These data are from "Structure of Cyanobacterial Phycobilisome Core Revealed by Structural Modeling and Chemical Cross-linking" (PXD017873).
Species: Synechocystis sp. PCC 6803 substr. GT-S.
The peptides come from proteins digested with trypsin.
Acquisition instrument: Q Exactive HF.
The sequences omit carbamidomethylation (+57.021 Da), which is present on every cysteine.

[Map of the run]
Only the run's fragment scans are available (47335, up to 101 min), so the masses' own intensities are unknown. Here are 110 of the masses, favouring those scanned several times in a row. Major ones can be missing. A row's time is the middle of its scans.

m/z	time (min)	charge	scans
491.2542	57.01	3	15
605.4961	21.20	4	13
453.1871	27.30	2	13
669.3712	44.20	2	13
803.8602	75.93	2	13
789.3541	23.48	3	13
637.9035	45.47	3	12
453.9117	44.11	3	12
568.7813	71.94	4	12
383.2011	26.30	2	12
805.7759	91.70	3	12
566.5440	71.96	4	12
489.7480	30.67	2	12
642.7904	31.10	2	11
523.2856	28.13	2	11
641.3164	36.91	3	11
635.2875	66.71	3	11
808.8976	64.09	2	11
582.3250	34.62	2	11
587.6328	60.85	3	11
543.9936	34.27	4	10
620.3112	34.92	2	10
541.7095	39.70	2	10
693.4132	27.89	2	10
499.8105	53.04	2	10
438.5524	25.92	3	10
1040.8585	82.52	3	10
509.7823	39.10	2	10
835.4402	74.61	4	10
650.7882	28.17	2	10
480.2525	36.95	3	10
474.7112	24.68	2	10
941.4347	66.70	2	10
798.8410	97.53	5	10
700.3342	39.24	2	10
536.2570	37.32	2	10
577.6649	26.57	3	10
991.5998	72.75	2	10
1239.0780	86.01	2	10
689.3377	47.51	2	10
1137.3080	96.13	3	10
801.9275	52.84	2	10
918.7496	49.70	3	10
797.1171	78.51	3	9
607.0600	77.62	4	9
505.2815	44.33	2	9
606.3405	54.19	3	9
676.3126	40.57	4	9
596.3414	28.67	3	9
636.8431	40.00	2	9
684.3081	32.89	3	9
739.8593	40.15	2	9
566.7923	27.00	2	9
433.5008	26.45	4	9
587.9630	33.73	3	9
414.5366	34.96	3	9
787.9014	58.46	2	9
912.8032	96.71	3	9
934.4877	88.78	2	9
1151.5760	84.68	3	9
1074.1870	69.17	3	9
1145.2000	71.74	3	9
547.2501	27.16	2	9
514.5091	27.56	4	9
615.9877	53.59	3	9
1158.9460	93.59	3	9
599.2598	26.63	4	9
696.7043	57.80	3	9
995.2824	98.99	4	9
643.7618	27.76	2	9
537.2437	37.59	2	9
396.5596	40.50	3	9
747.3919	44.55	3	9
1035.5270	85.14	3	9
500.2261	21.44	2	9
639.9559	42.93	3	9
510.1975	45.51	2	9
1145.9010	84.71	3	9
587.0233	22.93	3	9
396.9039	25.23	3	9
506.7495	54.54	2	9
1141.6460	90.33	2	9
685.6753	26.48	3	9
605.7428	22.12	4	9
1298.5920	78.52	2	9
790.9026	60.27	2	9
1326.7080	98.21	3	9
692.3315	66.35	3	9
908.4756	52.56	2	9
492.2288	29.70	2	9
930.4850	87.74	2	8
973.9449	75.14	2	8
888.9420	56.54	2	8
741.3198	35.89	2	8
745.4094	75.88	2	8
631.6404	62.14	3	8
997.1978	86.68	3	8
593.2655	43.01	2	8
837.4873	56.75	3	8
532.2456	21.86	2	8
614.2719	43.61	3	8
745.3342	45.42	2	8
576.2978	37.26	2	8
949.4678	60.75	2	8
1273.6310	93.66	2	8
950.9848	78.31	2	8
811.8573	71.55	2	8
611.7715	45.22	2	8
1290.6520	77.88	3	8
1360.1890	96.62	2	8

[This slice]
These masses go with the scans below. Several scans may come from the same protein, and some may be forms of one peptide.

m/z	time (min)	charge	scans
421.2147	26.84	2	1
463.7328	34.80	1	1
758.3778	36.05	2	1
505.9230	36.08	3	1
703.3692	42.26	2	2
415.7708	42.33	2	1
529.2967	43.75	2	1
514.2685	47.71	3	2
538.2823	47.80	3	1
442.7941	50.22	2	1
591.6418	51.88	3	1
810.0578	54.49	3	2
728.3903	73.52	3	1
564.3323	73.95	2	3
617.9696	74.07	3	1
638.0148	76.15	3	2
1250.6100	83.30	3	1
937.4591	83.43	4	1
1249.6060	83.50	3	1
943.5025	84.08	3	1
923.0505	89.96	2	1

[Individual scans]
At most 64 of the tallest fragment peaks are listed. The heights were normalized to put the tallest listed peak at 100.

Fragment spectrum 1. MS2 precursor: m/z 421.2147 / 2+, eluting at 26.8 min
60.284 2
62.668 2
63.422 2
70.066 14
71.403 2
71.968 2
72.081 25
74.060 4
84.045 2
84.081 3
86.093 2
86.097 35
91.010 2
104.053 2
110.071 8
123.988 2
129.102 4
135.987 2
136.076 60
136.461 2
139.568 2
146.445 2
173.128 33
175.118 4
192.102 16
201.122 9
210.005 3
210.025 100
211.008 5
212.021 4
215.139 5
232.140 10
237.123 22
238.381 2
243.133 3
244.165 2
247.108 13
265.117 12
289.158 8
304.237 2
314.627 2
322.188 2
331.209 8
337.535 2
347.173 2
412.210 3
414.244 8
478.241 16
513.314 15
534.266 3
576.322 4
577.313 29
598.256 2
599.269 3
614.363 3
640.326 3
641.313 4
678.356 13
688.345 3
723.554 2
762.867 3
First choice: YTVM[Oxidation]VGR, very strong, 99%
Source protein: Adenylosuccinate lyase (purB, P74384)
Peak annotations: 136.076 Y immonium | 577.313 y5 | 72.081 V immonium | 237.123 a2 | 478.241 y4 | 513.314 y5-CH4SO | 678.356 y6 | 247.108 b2-H2O | 265.117 b2 | 232.140 y2 | 331.209 y3 | 289.158 y5++ | 414.244 y4-CH4SO | 175.118 y1 | 74.060 T immonium | 614.363 y6-CH4SO | 412.210 prec-H2O++ | 104.053 M immonium

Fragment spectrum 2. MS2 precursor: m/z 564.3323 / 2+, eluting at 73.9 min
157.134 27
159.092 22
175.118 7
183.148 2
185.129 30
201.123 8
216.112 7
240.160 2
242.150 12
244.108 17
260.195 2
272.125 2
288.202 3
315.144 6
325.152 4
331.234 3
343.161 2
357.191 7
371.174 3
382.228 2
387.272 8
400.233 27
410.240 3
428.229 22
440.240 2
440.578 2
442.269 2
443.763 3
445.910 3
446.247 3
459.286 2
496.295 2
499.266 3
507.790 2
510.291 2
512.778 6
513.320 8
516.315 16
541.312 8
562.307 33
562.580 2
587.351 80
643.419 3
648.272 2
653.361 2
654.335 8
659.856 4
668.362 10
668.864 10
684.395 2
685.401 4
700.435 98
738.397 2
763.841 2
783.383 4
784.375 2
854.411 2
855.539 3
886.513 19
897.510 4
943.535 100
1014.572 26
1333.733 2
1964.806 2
First choice: LAGWLAEVLR, very strong, 99%
Source protein: Adenylosuccinate lyase (purB, P74384)
Peak annotations: 943.535 y8 | 700.435 y6 | 587.351 y5 | 185.129 b2 | 400.233 a4 | 157.134 a2 | 1014.572 y9 | 428.229 b4 | 159.092 W immonium | 886.513 y7 | 244.108 GW internal | 516.315 y4 | 242.150 b3 | 513.320 a5 | 387.272 y3 | 541.312 b5 | 216.112 GW-CO internal | 175.118 y1 | 357.191 GWL internal | 315.144 AGW internal | 288.202 y2 | 443.763 y7++ | 507.790 y9++

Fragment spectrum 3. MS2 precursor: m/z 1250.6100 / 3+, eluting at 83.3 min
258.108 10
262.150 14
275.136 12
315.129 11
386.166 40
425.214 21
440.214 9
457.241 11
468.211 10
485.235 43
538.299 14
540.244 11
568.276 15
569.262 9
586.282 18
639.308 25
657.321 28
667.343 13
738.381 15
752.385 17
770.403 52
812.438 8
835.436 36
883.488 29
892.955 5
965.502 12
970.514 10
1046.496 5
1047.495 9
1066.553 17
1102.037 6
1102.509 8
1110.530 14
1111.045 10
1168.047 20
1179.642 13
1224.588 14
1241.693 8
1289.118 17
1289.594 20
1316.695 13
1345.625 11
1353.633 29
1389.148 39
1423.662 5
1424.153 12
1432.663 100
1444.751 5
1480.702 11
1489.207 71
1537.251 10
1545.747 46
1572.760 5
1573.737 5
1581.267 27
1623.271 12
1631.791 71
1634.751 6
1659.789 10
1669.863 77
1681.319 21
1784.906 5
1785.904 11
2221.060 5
First choice: ADAQVTALLSAEEIDQCFDPQQHLTNLAEIYSR selected as M+3, very strong, 99%
Source protein: Adenylosuccinate lyase (purB, P74384)
Peak annotations: 1432.663 y24++ | 1669.863 y14 | 1631.791 y28++ | 1489.207 y25++ | 770.403 b8 | 1545.747 y26++ | 485.235 b5 | 386.166 b4 | 1389.148 y23++ | 835.436 y14++ | 883.488 b9 | 1353.633 y22++ | 657.321 b7 | 1581.267 y27++ | 639.308 b7-H2O | 425.214 y3 | 1681.319 y29++ | 1168.047 y19++ | 586.282 b6 | 1066.553 y9 | 1289.118 y21++ | 752.385 b8-H2O | 738.381 y6 | 568.276 b6-H2O | 538.299 y4 | 1224.588 y20++ | 1110.530 y18++ | 262.150 y2 | 667.343 y5 | 1316.695 y11 | 1179.642 y10 | 1623.271 y28-NH3++ | 965.502 y8 | 1424.153 y24-NH3++ | 457.241 a5 | 1785.904 y15 iso1 | 1480.702 y25-NH3++ | 315.129 DAQ internal | 970.514 b10 | 468.211 b5-NH3 | 1537.251 y26-NH3++ | 258.108 b3 | 569.262 b6-NH3 | 1572.760 y27-NH3++ | 1444.751 y12 | 1784.906 y15 | 892.955 y15++ | 1423.662 y24-H2O++ | 1046.496 y17++

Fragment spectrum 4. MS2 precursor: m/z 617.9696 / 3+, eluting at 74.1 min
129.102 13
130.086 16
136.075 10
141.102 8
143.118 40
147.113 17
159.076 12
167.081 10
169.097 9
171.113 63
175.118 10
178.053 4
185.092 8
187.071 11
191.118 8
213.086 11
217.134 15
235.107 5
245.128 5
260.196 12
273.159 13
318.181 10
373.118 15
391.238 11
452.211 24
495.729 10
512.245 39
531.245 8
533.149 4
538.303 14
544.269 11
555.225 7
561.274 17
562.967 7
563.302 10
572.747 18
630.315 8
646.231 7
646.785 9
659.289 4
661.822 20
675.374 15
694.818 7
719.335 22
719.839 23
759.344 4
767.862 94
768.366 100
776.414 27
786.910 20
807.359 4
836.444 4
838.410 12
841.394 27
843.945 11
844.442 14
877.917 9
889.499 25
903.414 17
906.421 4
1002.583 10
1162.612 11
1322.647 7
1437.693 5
First choice: VAFPDCCILTHFMLK, very strong, 99%
Source protein: Adenylosuccinate lyase (purB, P74384)
Peak annotations: 768.366 y12++ iso1 | 767.862 y12++ | 171.113 b2 | 143.118 a2 | 512.245 b5-H2O | 841.394 y13++ | 776.414 y6 | 889.499 y7 | 719.839 y11++ iso1 | 719.335 y11++ | 661.822 y10++ | 147.113 y1 | 130.086 y1-NH3 | 675.374 y5 | 217.134 FP-CO internal | 373.118 PDC internal | 538.303 y4 | 129.102 y1-H2O | 260.196 y2 | 1162.612 y9 | 213.086 PD internal | 391.238 y3 | 1002.583 y8 | 318.181 b3 | 185.092 PD-CO internal | 1322.647 y10 | 646.231 PDCCI internal | 245.128 FP internal | 533.149 PDCC internal | 759.344 y12-NH3++

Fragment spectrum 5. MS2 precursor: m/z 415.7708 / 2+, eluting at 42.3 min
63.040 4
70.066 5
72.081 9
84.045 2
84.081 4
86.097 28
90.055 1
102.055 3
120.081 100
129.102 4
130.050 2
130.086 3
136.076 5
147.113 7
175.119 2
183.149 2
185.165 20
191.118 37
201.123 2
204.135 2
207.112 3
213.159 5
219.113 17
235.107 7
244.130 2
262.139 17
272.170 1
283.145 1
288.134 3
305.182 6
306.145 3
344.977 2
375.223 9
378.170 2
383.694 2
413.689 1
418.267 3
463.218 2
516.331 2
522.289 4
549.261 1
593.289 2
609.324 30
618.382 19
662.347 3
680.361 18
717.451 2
First choice: LVSLITGK, very strong, 99%
Source protein: D-alanyl-D-alanine carboxypeptidase (slr1924, P74474)
Peak annotations: 86.097 L/I immonium | 185.165 a2 | 618.382 y6 | 72.081 V immonium | 147.113 y1 | 305.182 y3 | 213.159 b2 | 129.102 y1-H2O | 84.081 K-NH3 immonium | 418.267 y4 | 130.086 y1-NH3 | 717.451 y7 | 204.135 y2 | 201.123 y4-NH3++

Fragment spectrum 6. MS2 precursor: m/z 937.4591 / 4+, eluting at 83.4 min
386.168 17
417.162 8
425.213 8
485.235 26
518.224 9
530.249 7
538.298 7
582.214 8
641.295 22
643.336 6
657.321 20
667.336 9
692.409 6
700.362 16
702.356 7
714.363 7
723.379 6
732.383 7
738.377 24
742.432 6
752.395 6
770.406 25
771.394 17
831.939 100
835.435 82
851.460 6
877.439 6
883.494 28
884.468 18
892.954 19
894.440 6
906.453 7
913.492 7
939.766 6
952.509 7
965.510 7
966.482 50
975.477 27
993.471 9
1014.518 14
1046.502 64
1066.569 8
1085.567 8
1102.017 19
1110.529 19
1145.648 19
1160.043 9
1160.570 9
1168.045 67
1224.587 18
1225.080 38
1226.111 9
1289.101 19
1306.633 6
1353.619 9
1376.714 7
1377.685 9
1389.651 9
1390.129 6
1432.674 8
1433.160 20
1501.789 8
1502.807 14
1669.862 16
First choice: ADAQVTALLSAEEIDQCFDPQQHLTNLAEIYSR, very strong, 99%
Source protein: Adenylosuccinate lyase (purB, P74384)
Peak annotations: 835.435 y14++ | 1168.045 y19++ | 1046.502 y17++ | 966.482 y16++ | 1225.080 y20++ iso1 | 883.494 b9 | 485.235 b5 | 770.406 b8 | 738.377 y6 | 657.321 b7 | 892.954 y15++ | 1110.529 y18++ | 1289.101 y21++ | 1102.017 y18-NH3++ | 1224.587 y20++ | 386.168 b4 | 1669.862 y14 | 1353.619 y22++ | 667.336 y5 | 1066.569 y9 | 1432.674 y24++ | 417.162 SAEE internal | 425.213 y3 | 538.298 y4 | 952.509 b10-H2O | 714.363 y12-NH3++ | 965.510 y8 | 752.395 b8-H2O | 851.460 y7

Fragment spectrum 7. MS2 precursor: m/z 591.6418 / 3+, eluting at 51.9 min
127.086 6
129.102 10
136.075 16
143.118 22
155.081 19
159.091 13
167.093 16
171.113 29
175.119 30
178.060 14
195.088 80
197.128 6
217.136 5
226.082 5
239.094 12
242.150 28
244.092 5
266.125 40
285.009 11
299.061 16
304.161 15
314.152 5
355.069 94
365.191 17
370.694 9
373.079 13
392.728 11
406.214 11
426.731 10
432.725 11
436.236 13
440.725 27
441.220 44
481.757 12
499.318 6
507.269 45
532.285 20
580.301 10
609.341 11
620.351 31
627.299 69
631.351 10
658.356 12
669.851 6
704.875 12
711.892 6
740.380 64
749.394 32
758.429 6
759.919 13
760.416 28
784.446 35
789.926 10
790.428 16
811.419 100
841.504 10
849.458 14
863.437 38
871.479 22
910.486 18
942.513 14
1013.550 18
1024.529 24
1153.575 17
First choice: GHAVAALENVALWHER, very strong, 99%
Source protein: Adenylosuccinate lyase (purB, P74384)
Peak annotations: 811.419 y6 | 195.088 b2 | 627.299 y4 | 740.380 y5 | 507.269 b6 | 441.220 y3 | 266.125 b3 | 863.437 b9 | 749.394 b8 | 620.351 b7 | 175.119 y1 | 171.113 AV internal | 242.150 AVA internal | 1024.529 y8 | 143.118 AV-CO internal | 910.486 y7 | 1153.575 y9 | 365.191 b4 | 167.093 a2 | 790.428 y14++ iso1 | 304.161 y2 | 436.236 b5 | 159.091 W immonium | 704.875 y12++ | 481.757 b10++ | 406.214 y6++ | 789.926 y14++ | 370.694 y5++ | 226.082 EN-H2O internal | 314.152 y4++ | 244.092 EN internal

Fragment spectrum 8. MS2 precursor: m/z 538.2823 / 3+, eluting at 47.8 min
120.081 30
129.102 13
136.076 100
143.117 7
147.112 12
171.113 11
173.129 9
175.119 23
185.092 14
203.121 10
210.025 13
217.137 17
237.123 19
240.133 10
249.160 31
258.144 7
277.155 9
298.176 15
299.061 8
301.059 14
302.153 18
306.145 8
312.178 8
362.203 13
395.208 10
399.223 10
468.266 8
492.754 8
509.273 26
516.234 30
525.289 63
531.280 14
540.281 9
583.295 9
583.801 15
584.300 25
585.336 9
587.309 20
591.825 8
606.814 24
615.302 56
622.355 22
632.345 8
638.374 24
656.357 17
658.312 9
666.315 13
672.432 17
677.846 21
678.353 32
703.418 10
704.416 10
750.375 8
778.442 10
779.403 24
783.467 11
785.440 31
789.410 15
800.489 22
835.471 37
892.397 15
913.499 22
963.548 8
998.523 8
First choice: RNMNVYGGVIFSQK, very strong, 99%
Source protein: Adenylosuccinate lyase (purB, P74384)
Peak annotations: 136.076 Y immonium | 615.302 b5 | 835.471 y8 | 516.234 b4 | 120.081 F immonium | 509.273 y4 | 622.355 y5 | 587.309 a5 | 892.397 b8 | 362.203 y3 | 129.102 y1-H2O | 147.112 y1 | 778.442 y7 | 703.418 y6-H2O | 998.523 y9 | 258.144 y2-NH3

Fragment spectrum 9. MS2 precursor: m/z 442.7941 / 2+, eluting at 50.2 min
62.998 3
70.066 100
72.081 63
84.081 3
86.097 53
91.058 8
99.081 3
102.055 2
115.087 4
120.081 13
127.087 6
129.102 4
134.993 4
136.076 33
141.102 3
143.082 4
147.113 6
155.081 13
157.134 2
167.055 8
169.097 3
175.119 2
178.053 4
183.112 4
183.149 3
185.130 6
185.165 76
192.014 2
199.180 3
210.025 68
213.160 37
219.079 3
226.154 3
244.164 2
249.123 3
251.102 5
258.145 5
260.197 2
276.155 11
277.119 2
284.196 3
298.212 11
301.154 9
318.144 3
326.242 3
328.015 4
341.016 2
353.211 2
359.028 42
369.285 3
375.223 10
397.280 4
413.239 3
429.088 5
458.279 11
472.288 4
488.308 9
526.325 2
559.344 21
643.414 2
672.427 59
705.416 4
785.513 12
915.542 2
First choice: VLLALVEK, very strong, 99%
Source protein: Adenylosuccinate lyase (purB, P74384)
Peak annotations: 185.165 a2 | 72.081 V immonium | 672.427 y6 | 86.097 L/I immonium | 213.160 b2 | 559.344 y5 | 785.513 y7 | 298.212 LLA internal | 276.155 y2 | 375.223 y3 | 488.308 y4 | 185.130 LA internal | 147.113 y1 | 258.145 y2-H2O | 397.280 b4 | 129.102 y1-H2O | 369.285 a4 | 84.081 K-NH3 immonium | 284.196 ALV internal | 413.239 ALVE internal | 326.242 b3 | 157.134 LA-CO internal | 102.055 E immonium

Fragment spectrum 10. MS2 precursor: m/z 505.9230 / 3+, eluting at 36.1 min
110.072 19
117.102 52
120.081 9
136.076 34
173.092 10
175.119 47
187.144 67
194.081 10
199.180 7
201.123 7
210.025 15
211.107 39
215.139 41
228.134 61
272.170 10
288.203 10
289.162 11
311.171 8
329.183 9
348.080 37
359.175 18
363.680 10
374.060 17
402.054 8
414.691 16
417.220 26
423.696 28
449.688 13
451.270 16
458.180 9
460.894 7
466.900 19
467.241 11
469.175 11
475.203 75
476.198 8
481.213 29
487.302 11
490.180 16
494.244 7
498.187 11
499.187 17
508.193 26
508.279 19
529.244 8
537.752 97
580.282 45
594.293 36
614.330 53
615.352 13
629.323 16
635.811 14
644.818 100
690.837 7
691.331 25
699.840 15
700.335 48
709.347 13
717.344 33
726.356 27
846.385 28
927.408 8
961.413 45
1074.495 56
First choice: VQTILDEHYQNR, very strong, 99%
Source protein: D-alanyl-D-alanine carboxypeptidase (slr1924, P74474)
Peak annotations: 644.818 y10++ | 537.752 y8++ | 187.144 TI-CO internal | 228.134 b2 | 1074.495 y8 | 700.335 y11-NH3++ | 175.119 y1 | 961.413 y7 | 580.282 y4 | 215.139 TI internal | 211.107 b2-NH3 | 594.293 y9++ | 136.076 Y immonium | 717.344 y5 | 481.213 y7++ | 846.385 y6 | 423.696 y6++ | 417.220 y3 | 110.072 H immonium | 359.175 y5++ | 414.691 y6-H2O++ | 699.840 y11-H2O++ | 635.811 y10-H2O++ | 289.162 y2 | 329.183 b3 | 311.171 b3-H2O | 529.244 y8-NH3++

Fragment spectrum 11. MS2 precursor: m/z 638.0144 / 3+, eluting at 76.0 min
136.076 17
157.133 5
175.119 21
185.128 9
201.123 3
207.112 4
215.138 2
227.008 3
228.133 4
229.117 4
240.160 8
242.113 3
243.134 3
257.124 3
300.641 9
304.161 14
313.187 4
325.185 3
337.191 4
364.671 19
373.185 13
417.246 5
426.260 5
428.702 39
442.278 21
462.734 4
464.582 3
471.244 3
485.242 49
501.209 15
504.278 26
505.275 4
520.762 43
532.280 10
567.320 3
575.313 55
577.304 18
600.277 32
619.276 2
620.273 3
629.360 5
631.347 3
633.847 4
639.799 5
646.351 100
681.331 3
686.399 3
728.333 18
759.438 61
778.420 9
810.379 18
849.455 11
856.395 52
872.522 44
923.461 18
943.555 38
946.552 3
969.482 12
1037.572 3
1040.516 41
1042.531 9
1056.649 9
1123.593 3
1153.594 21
First choice: HAEYVQQLALLAASLER, very strong, 99%
Source protein: Adenylosuccinate lyase (purB, P74384)
Peak annotations: 646.351 y6 | 759.438 y7 | 575.313 y5 | 856.395 b7 | 485.242 b8++ | 872.522 y8 | 520.762 b9++ | 1040.516 b9 | 428.702 b7++ | 943.555 y9 | 600.277 b5 | 504.278 y4 | 175.119 y1 | 1153.594 b10 | 364.671 b6++ | 728.333 b6 | 577.304 b10++ | 136.076 Y immonium | 501.209 b4 | 304.161 y2 | 969.482 b8 | 185.128 LA internal | 1056.649 y10 | 300.641 b5++ | 417.246 y3 | 157.133 LA-CO internal | 633.847 b11++ | 313.187 QLA internal | 228.133 VQ internal | 201.123 SL internal | 257.124 QQ internal | 243.134 LE internal | 215.138 LE-CO internal

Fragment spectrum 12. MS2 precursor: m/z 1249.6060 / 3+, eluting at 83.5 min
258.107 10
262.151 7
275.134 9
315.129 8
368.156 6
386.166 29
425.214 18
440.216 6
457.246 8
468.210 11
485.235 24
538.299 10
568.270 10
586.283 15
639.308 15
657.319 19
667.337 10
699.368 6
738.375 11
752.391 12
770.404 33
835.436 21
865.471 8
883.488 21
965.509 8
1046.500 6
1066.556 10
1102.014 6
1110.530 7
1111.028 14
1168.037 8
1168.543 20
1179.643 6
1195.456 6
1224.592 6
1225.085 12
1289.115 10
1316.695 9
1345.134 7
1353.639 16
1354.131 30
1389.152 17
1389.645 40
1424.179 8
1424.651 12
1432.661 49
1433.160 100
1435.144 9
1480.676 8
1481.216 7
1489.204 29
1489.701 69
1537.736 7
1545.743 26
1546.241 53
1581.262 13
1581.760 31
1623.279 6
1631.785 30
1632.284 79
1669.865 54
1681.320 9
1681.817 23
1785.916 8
The same neutral mass as scan 6, at another charge and at about the same time. Shared peaks include that scan's y14, y14++, y17++, y18++, y19++, y20++, y21++ and y24++.
First choice: ADAQVTALLSAEEIDQCFDPQQHLTNLAEIYSR, very strong, 99%
Source protein: Adenylosuccinate lyase (purB, P74384)
Peak annotations: 1433.160 y24++ iso1 | 1632.284 y28++ iso1 | 1489.701 y25++ iso1 | 1669.865 y14 | 1546.241 y26++ iso1 | 1432.661 y24++ | 1389.645 y23++ iso1 | 770.404 b8 | 1581.760 y27++ iso1 | 1631.785 y28++ | 386.166 b4 | 1489.204 y25++ | 1545.743 y26++ | 485.235 b5 | 1681.817 y29++ iso1 | 883.488 b9 | 835.436 y14++ | 1168.543 y19++ iso1 | 657.319 b7 | 425.214 y3 | 1389.152 y23++ | 586.283 b6 | 639.308 b7-H2O | 1111.028 y18++ iso1 | 1581.262 y27++ | 1225.085 y20++ iso1 | 752.391 b8-H2O | 738.375 y6 | 468.210 b5-NH3 | 258.107 b3 | 1289.115 y21++ | 667.337 y5 | 1066.556 y9 | 568.270 b6-H2O | 538.299 y4 | 1681.320 y29++ | 1316.695 y11 | 865.471 b9-H2O | 965.509 y8 | 1168.037 y19++ | 315.129 DAQ internal | 1480.676 y25-NH3++ | 262.151 y2 | 1110.530 y18++ | 1179.643 y10 | 1102.014 y18-NH3++ | 368.156 b4-H2O | 1623.279 y28-NH3++ | 1224.592 y20++ | 1046.500 y17++

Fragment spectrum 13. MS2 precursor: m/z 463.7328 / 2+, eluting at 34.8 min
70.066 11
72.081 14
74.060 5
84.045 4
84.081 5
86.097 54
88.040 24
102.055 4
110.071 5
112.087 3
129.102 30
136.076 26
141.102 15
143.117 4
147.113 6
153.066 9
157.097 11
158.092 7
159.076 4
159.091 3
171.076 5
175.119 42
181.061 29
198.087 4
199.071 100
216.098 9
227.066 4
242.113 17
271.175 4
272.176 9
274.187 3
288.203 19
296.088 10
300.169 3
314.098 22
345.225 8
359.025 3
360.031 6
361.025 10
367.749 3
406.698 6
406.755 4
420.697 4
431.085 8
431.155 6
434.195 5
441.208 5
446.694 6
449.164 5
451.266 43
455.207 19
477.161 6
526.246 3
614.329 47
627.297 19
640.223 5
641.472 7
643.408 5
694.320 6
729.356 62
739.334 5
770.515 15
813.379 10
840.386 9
First choice: IWTDTYK, very strong, 98%
Source protein: Adenylosuccinate lyase (purB, P74384)
Peak annotations: 86.097 L/I immonium | 129.102 y1-H2O | 136.076 Y immonium | 88.040 D immonium | 627.297 y5 | 813.379 y6 | 272.176 a2 | 147.113 y1 | 74.060 T immonium | 84.081 K-NH3 immonium | 159.091 W immonium | 526.246 y4 | 300.169 b2

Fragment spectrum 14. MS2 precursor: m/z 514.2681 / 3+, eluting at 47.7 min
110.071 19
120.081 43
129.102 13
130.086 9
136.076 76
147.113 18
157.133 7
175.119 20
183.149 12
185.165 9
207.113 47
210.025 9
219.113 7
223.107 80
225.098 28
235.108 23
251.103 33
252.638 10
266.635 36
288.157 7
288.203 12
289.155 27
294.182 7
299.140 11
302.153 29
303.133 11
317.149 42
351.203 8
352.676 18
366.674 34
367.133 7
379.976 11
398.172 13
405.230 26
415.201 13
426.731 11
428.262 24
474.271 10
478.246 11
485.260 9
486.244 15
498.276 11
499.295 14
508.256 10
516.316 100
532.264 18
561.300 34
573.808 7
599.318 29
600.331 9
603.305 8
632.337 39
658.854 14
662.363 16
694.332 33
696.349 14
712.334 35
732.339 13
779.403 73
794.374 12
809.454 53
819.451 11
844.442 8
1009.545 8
First choice: SHGIHAEPITFGFK, very strong, 99%
Source protein: Adenylosuccinate lyase (purB, P74384)
Peak annotations: 809.454 y7 | 120.081 F immonium | 266.635 b5++ | 366.674 b7++ | 599.318 y5 | 302.153 b6++ | 225.098 b2 | 405.230 y7++ | 110.071 H immonium | 147.113 y1 | 532.264 b5 | 658.854 y12++ | 415.201 b8++ | 129.102 y1-H2O | 732.339 b7 | 498.276 y4 | 130.086 y1-NH3 | 485.260 y13+++ | 351.203 y3 | 603.305 b6 | 1009.545 y9 | 294.182 y2 | 573.808 y10++
Apparently also in the isolation window: SYFASGELR [z=2] - 175.119 y1 | 251.103 b2 | 288.203 y2 | 398.172 b3 | 474.271 y4 | 561.300 y5 | 632.337 y6 | 779.403 y7

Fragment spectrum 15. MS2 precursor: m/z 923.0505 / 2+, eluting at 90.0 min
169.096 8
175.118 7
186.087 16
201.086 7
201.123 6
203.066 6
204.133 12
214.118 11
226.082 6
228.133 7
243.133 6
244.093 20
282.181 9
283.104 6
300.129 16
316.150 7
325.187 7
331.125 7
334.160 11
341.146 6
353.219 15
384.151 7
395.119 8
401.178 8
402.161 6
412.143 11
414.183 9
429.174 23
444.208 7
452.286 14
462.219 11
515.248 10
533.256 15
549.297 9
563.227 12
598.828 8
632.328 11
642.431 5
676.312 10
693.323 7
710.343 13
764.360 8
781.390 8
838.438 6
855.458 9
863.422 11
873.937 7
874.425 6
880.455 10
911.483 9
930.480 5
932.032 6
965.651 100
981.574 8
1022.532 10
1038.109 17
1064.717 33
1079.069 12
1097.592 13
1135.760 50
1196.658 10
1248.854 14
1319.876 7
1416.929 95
First choice: ANNEPALAVPLLLQIIR, very strong, 99%
Source protein: Slr1160 protein (slr1160, P74233)
Peak annotations: 965.651 y8 | 1416.929 y13 | 1135.760 y10 | 1064.717 y9 | 429.174 b4 | 244.093 NE internal | 186.087 b2 | 300.129 b3 | 353.219 PALA internal | 1248.854 y11 | 452.286 PALAV internal | 710.343 b7 | 863.422 b9-NH3 | 412.143 b4-NH3 | 880.455 b9 | 282.181 PAL internal | 764.360 b8-NH3 | 781.390 b8 | 169.096 PA internal | 401.178 a4 | 1319.876 y12 | 693.323 b7-NH3 | 175.118 y1 | 226.082 NE-H2O internal | 341.146 NEP internal | 283.104 b3-NH3 | 642.431 y5

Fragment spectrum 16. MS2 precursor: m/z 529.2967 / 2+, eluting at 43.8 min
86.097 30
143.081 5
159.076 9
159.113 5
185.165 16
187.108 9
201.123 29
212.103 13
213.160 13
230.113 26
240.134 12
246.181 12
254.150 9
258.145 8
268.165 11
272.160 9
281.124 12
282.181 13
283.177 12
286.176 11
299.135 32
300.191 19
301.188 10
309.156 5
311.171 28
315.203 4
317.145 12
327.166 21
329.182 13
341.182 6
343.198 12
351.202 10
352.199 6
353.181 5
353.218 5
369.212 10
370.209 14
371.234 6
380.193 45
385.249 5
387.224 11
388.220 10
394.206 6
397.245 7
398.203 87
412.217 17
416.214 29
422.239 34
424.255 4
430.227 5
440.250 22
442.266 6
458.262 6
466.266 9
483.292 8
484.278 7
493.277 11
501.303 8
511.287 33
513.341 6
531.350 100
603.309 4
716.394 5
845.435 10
First choice: VLEIEAEVR, strong, 90%
Source protein: Adenylosuccinate lyase (purB, P74384)
Peak annotations: 86.097 L/I immonium | 185.165 a2 | 213.160 b2 | 845.435 y7 | 716.394 y6 | 603.309 y5

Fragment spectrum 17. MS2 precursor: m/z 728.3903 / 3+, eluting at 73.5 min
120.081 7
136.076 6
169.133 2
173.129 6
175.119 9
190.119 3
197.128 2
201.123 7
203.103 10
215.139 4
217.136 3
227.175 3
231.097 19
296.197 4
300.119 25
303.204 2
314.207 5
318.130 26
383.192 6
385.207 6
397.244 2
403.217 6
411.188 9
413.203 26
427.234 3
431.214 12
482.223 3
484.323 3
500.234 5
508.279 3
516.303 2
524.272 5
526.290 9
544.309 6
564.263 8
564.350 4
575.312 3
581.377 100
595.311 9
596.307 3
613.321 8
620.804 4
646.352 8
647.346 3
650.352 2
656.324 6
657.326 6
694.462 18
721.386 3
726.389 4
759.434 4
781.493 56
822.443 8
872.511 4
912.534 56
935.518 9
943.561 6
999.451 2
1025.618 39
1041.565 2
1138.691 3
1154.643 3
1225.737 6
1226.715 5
Against scan 11, the neutral mass is about 271.13 Da heavier. Recurring here: that scan's y1, y5, y6, y7, y8 and y9. Moved by the same mass, divided by the ion's charge: that scan's b6 to 999.451 (b8 here), b6++ to 500.234 (b8++ here), b7++ to 564.263 (b9++ here), b8++ to 620.804 (b10++ here), b9++ to 656.324 (b11++ here).
First choice: DRHAEYVQQLALLAASLER, strong, 90%
Source protein: Adenylosuccinate lyase (purB, P74384)
Peak annotations: 175.119 y1 | 564.263 b9++ | 646.352 y6 | 136.076 Y immonium | 656.324 b11++ | 943.561 y9 | 500.234 b8++ | 759.434 y7 | 620.804 b10++ | 872.511 y8 | 575.312 y5 | 999.451 b8
Apparently also in the isolation window: TESILMSLPPLVR [z=2] - 231.097 b2 | 318.130 b3 | 431.214 b4 | 484.323 y4 | 581.377 y5 | 694.462 y6 | 781.493 y7 | 912.534 y8 | 1025.618 y9 | 1138.691 y10

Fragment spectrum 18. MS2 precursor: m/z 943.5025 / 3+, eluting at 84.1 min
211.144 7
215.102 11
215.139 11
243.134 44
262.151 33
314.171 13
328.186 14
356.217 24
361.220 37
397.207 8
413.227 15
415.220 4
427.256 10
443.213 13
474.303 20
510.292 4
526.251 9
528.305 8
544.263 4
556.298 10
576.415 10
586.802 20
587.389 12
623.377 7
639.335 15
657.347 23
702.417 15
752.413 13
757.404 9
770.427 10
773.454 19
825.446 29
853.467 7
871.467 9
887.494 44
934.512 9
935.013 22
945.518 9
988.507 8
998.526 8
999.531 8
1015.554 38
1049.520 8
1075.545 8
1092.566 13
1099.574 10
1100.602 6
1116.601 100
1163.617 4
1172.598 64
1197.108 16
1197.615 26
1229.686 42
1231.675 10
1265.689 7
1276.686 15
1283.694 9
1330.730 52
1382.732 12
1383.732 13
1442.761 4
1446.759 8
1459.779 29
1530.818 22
First choice: LLQPLELNNTFYPIPSYPPDILDR, strong, 90%
Source protein: D-alanyl-D-alanine carboxypeptidase (slr1924, P74474)
Peak annotations: 1172.598 y10 | 825.446 y7 | 586.802 y10++ | 413.227 y7++ | 1383.732 y12 iso1 | 1382.732 y12 | 1283.694 b11 | 1075.545 y9 | 1446.759 b12 | 988.507 y8 | 1265.689 b11-H2O
Apparently also in the isolation window: LEIAETLTQNADLIVSR [z=2] - 243.134 b2 | 262.151 y2 | 356.217 b3 | 361.220 y3 | 427.256 b4 | 474.303 y4 | 556.298 b5 | 587.389 y5 | 657.347 b6 | 702.417 y6 | 770.427 b7 | 773.454 y7 | 887.494 y8 | 999.531 b9 | 1015.554 y9 | 1116.601 y10 | 1229.686 y11 | 1330.730 y12 | 1459.779 y13 | 1530.818 y14

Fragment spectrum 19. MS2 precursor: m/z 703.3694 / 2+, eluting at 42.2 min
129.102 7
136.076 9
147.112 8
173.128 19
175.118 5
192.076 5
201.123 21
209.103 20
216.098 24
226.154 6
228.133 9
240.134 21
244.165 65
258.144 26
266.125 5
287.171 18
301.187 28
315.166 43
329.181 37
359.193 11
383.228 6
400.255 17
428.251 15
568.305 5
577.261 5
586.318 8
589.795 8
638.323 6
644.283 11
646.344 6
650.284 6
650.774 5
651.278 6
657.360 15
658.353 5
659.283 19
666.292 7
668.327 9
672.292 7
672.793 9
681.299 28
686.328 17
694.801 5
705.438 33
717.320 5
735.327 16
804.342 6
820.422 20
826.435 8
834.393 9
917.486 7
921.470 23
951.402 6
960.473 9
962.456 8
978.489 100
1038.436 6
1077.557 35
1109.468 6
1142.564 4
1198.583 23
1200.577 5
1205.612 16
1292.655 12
First choice: ISGAVGTYANIDPK, very strong, 99%
Source protein: Adenylosuccinate lyase (purB, P74384)
Peak annotations: 978.489 y9 | 244.165 y2 | 315.166 SGAV internal | 329.181 b4 | 1077.557 y10 | 301.187 a4 | 258.144 b3 | 216.098 SGA internal | 921.470 y8 | 240.134 b3-H2O | 201.123 b2 | 820.422 b9 | 173.128 a2 | 400.255 a5 | 1205.612 y12 | 657.360 y6 | 428.251 b5 | 1292.655 y13 | 359.193 y3 | 228.133 NI internal | 136.076 Y immonium | 960.473 y9-H2O | 147.112 y1 | 586.318 b7 | 129.102 y1-H2O | 638.323 y13-NH3++ | 226.154 y2-H2O | 568.305 b7-H2O

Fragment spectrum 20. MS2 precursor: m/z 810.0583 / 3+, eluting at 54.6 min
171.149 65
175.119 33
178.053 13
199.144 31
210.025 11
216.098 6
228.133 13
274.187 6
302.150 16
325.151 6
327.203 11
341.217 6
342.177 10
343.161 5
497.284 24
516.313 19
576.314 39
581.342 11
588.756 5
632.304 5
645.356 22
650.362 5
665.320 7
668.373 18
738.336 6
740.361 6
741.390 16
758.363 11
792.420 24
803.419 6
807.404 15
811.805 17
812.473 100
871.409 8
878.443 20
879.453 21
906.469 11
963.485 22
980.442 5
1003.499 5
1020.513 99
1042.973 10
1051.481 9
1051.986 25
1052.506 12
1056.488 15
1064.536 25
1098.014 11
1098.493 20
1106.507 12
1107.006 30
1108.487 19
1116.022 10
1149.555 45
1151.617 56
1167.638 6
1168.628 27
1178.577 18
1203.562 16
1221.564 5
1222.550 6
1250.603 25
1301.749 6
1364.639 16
First choice: VVQGSAHQAWNTEGGNFEELVR, very strong, 99%
Source protein: Adenylosuccinate lyase (purB, P74384)
Peak annotations: 1020.513 y9 | 171.149 a2 | 1149.555 y10 | 175.119 y1 | 199.144 b2 | 1107.006 y20-NH3++ | 1064.536 b10 | 1250.603 y11 | 792.420 y6 | 645.356 y5 | 963.485 y8 | 879.453 b9 iso1 | 878.443 b9 | 516.313 y4 | 1178.577 b11 | 1364.639 y12 | 807.404 b8 | 228.133 VQ internal | 1106.507 y20-H2O++ | 906.469 y7 | 327.203 b3 | 1042.973 y19-NH3++ | 1051.481 y19++ | 274.187 y2 | 216.098 NT internal | 1003.499 y9-NH3

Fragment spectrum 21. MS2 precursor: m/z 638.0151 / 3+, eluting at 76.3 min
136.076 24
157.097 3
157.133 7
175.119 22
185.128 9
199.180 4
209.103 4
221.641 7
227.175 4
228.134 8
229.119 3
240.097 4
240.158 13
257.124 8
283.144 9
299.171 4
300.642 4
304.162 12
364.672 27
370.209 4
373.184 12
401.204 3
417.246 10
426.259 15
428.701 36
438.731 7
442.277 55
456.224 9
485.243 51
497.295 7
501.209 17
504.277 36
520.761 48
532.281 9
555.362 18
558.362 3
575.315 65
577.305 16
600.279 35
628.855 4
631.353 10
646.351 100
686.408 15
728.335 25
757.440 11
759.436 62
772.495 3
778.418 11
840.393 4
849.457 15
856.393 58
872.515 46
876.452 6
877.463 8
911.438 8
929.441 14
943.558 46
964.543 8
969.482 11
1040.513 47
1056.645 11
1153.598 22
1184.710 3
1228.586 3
The same precursor as scan 11 and at about the same time. Shared peaks include scan 11's y3, y4, y5, y6, y7, y8, y9 and y10.
First choice: HAEYVQQLALLAASLER, very strong, 99%
Source protein: Adenylosuccinate lyase (purB, P74384)
Peak annotations: 646.351 y6 | 575.315 y5 | 759.436 y7 | 856.393 b7 | 485.243 b8++ | 520.761 b9++ | 1040.513 b9 | 872.515 y8 | 943.558 y9 | 504.277 y4 | 428.701 b7++ | 600.279 b5 | 364.672 b6++ | 728.335 b6 | 136.076 Y immonium | 1153.598 b10 | 175.119 y1 | 501.209 b4 | 577.305 b10++ | 304.162 y2 | 1056.645 y10 | 969.482 b8 | 417.246 y3 | 185.128 LA internal | 228.134 VQ internal | 257.124 QQ internal | 157.133 LA-CO internal | 199.180 LL-CO internal | 300.642 b5++ | 370.209 QQL internal | 227.175 LL internal | 209.103 b2 | 1184.710 y11 | 401.204 ASLE internal

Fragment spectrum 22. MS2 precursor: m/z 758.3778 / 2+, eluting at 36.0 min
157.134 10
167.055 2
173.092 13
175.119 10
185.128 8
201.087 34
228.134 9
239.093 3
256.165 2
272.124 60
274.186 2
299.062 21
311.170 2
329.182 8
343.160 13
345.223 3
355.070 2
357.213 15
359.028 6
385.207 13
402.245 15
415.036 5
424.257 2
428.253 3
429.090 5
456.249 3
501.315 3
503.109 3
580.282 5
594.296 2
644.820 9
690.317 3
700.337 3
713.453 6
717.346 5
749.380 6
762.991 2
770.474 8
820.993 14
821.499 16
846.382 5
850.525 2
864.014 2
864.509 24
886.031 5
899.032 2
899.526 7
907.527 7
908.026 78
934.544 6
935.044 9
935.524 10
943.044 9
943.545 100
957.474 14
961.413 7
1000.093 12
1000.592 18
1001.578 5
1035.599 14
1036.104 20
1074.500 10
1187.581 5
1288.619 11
Same neutral mass as scan 10, at another charge and at about the same time. The peaks in common include that scan's y1, y4, y5, y6, y7, y8, y9++ and y10++.
First choice: VQTILDEHYQNR, strong, 90%
Source protein: D-alanyl-D-alanine carboxypeptidase (slr1924, P74474)
Peak annotations: 1288.619 y10 | 175.119 y1 | 1074.500 y8 | 228.134 b2 | 644.820 y10++ | 329.182 b3 | 961.413 y7 | 749.380 prec-H2O++ | 846.382 y6 | 717.346 y5 | 1187.581 y9 | 580.282 y4 | 700.337 y11-NH3++ | 311.170 b3-H2O | 424.257 b4-H2O | 594.296 y9++

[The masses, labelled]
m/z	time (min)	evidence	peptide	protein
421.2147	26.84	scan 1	YTVM[Oxidation]VGR	purB
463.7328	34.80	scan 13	IWTDTYK	purB
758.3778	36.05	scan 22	VQTILDEHYQNR	D-alanyl-D-alanine carboxypeptidase (P74474)
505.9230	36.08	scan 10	VQTILDEHYQNR	D-alanyl-D-alanine carboxypeptidase (P74474)
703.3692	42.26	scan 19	ISGAVGTYANIDPK	purB
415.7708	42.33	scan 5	LVSLITGK	D-alanyl-D-alanine carboxypeptidase (P74474)
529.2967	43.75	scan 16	VLEIEAEVR	purB
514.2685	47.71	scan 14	SHGIHAEPITFGFK	purB
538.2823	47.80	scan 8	RNMNVYGGVIFSQK	purB
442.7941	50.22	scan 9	VLLALVEK	purB
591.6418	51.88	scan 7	GHAVAALENVALWHER	purB
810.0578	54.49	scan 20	VVQGSAHQAWNTEGGNFEELVR	purB
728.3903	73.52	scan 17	DRHAEYVQQLALLAASLER	purB
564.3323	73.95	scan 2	LAGWLAEVLR	purB
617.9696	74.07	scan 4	VAFPDCCILTHFMLK	purB
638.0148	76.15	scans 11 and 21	HAEYVQQLALLAASLER	purB
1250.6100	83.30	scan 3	ADAQVTALLSAEEIDQCFDPQQHLTNLAEIYSR selected as M+3	purB
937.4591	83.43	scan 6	ADAQVTALLSAEEIDQCFDPQQHLTNLAEIYSR	purB
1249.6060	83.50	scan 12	ADAQVTALLSAEEIDQCFDPQQHLTNLAEIYSR	purB
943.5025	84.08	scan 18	LLQPLELNNTFYPIPSYPPDILDR	D-alanyl-D-alanine carboxypeptidase (P74474)
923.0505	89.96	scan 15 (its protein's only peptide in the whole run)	ANNEPALAVPLLLQIIR	Slr1160 protein (P74233) (rests on one peptide)

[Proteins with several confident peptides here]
- Scans 1, 2, 3, 4, 6, 7, 8, 9, 11, 12, 13, 14, 16, 17, 19, 20 and 21: 14 peptides of Adenylosuccinate lyase (purB, P74384). These scans cover residues 13-19, 59-67, 133-163, 180-193, 217-235, 286-301, 311-325, 343-364 and 374-428 of its 431 residues.
- Scans 5, 10, 18 and 22: 3 peptides of D-alanyl-D-alanine carboxypeptidase (slr1924, P74474). These scans cover residues 31-42, 214-237 and 303-310 of its 400 residues.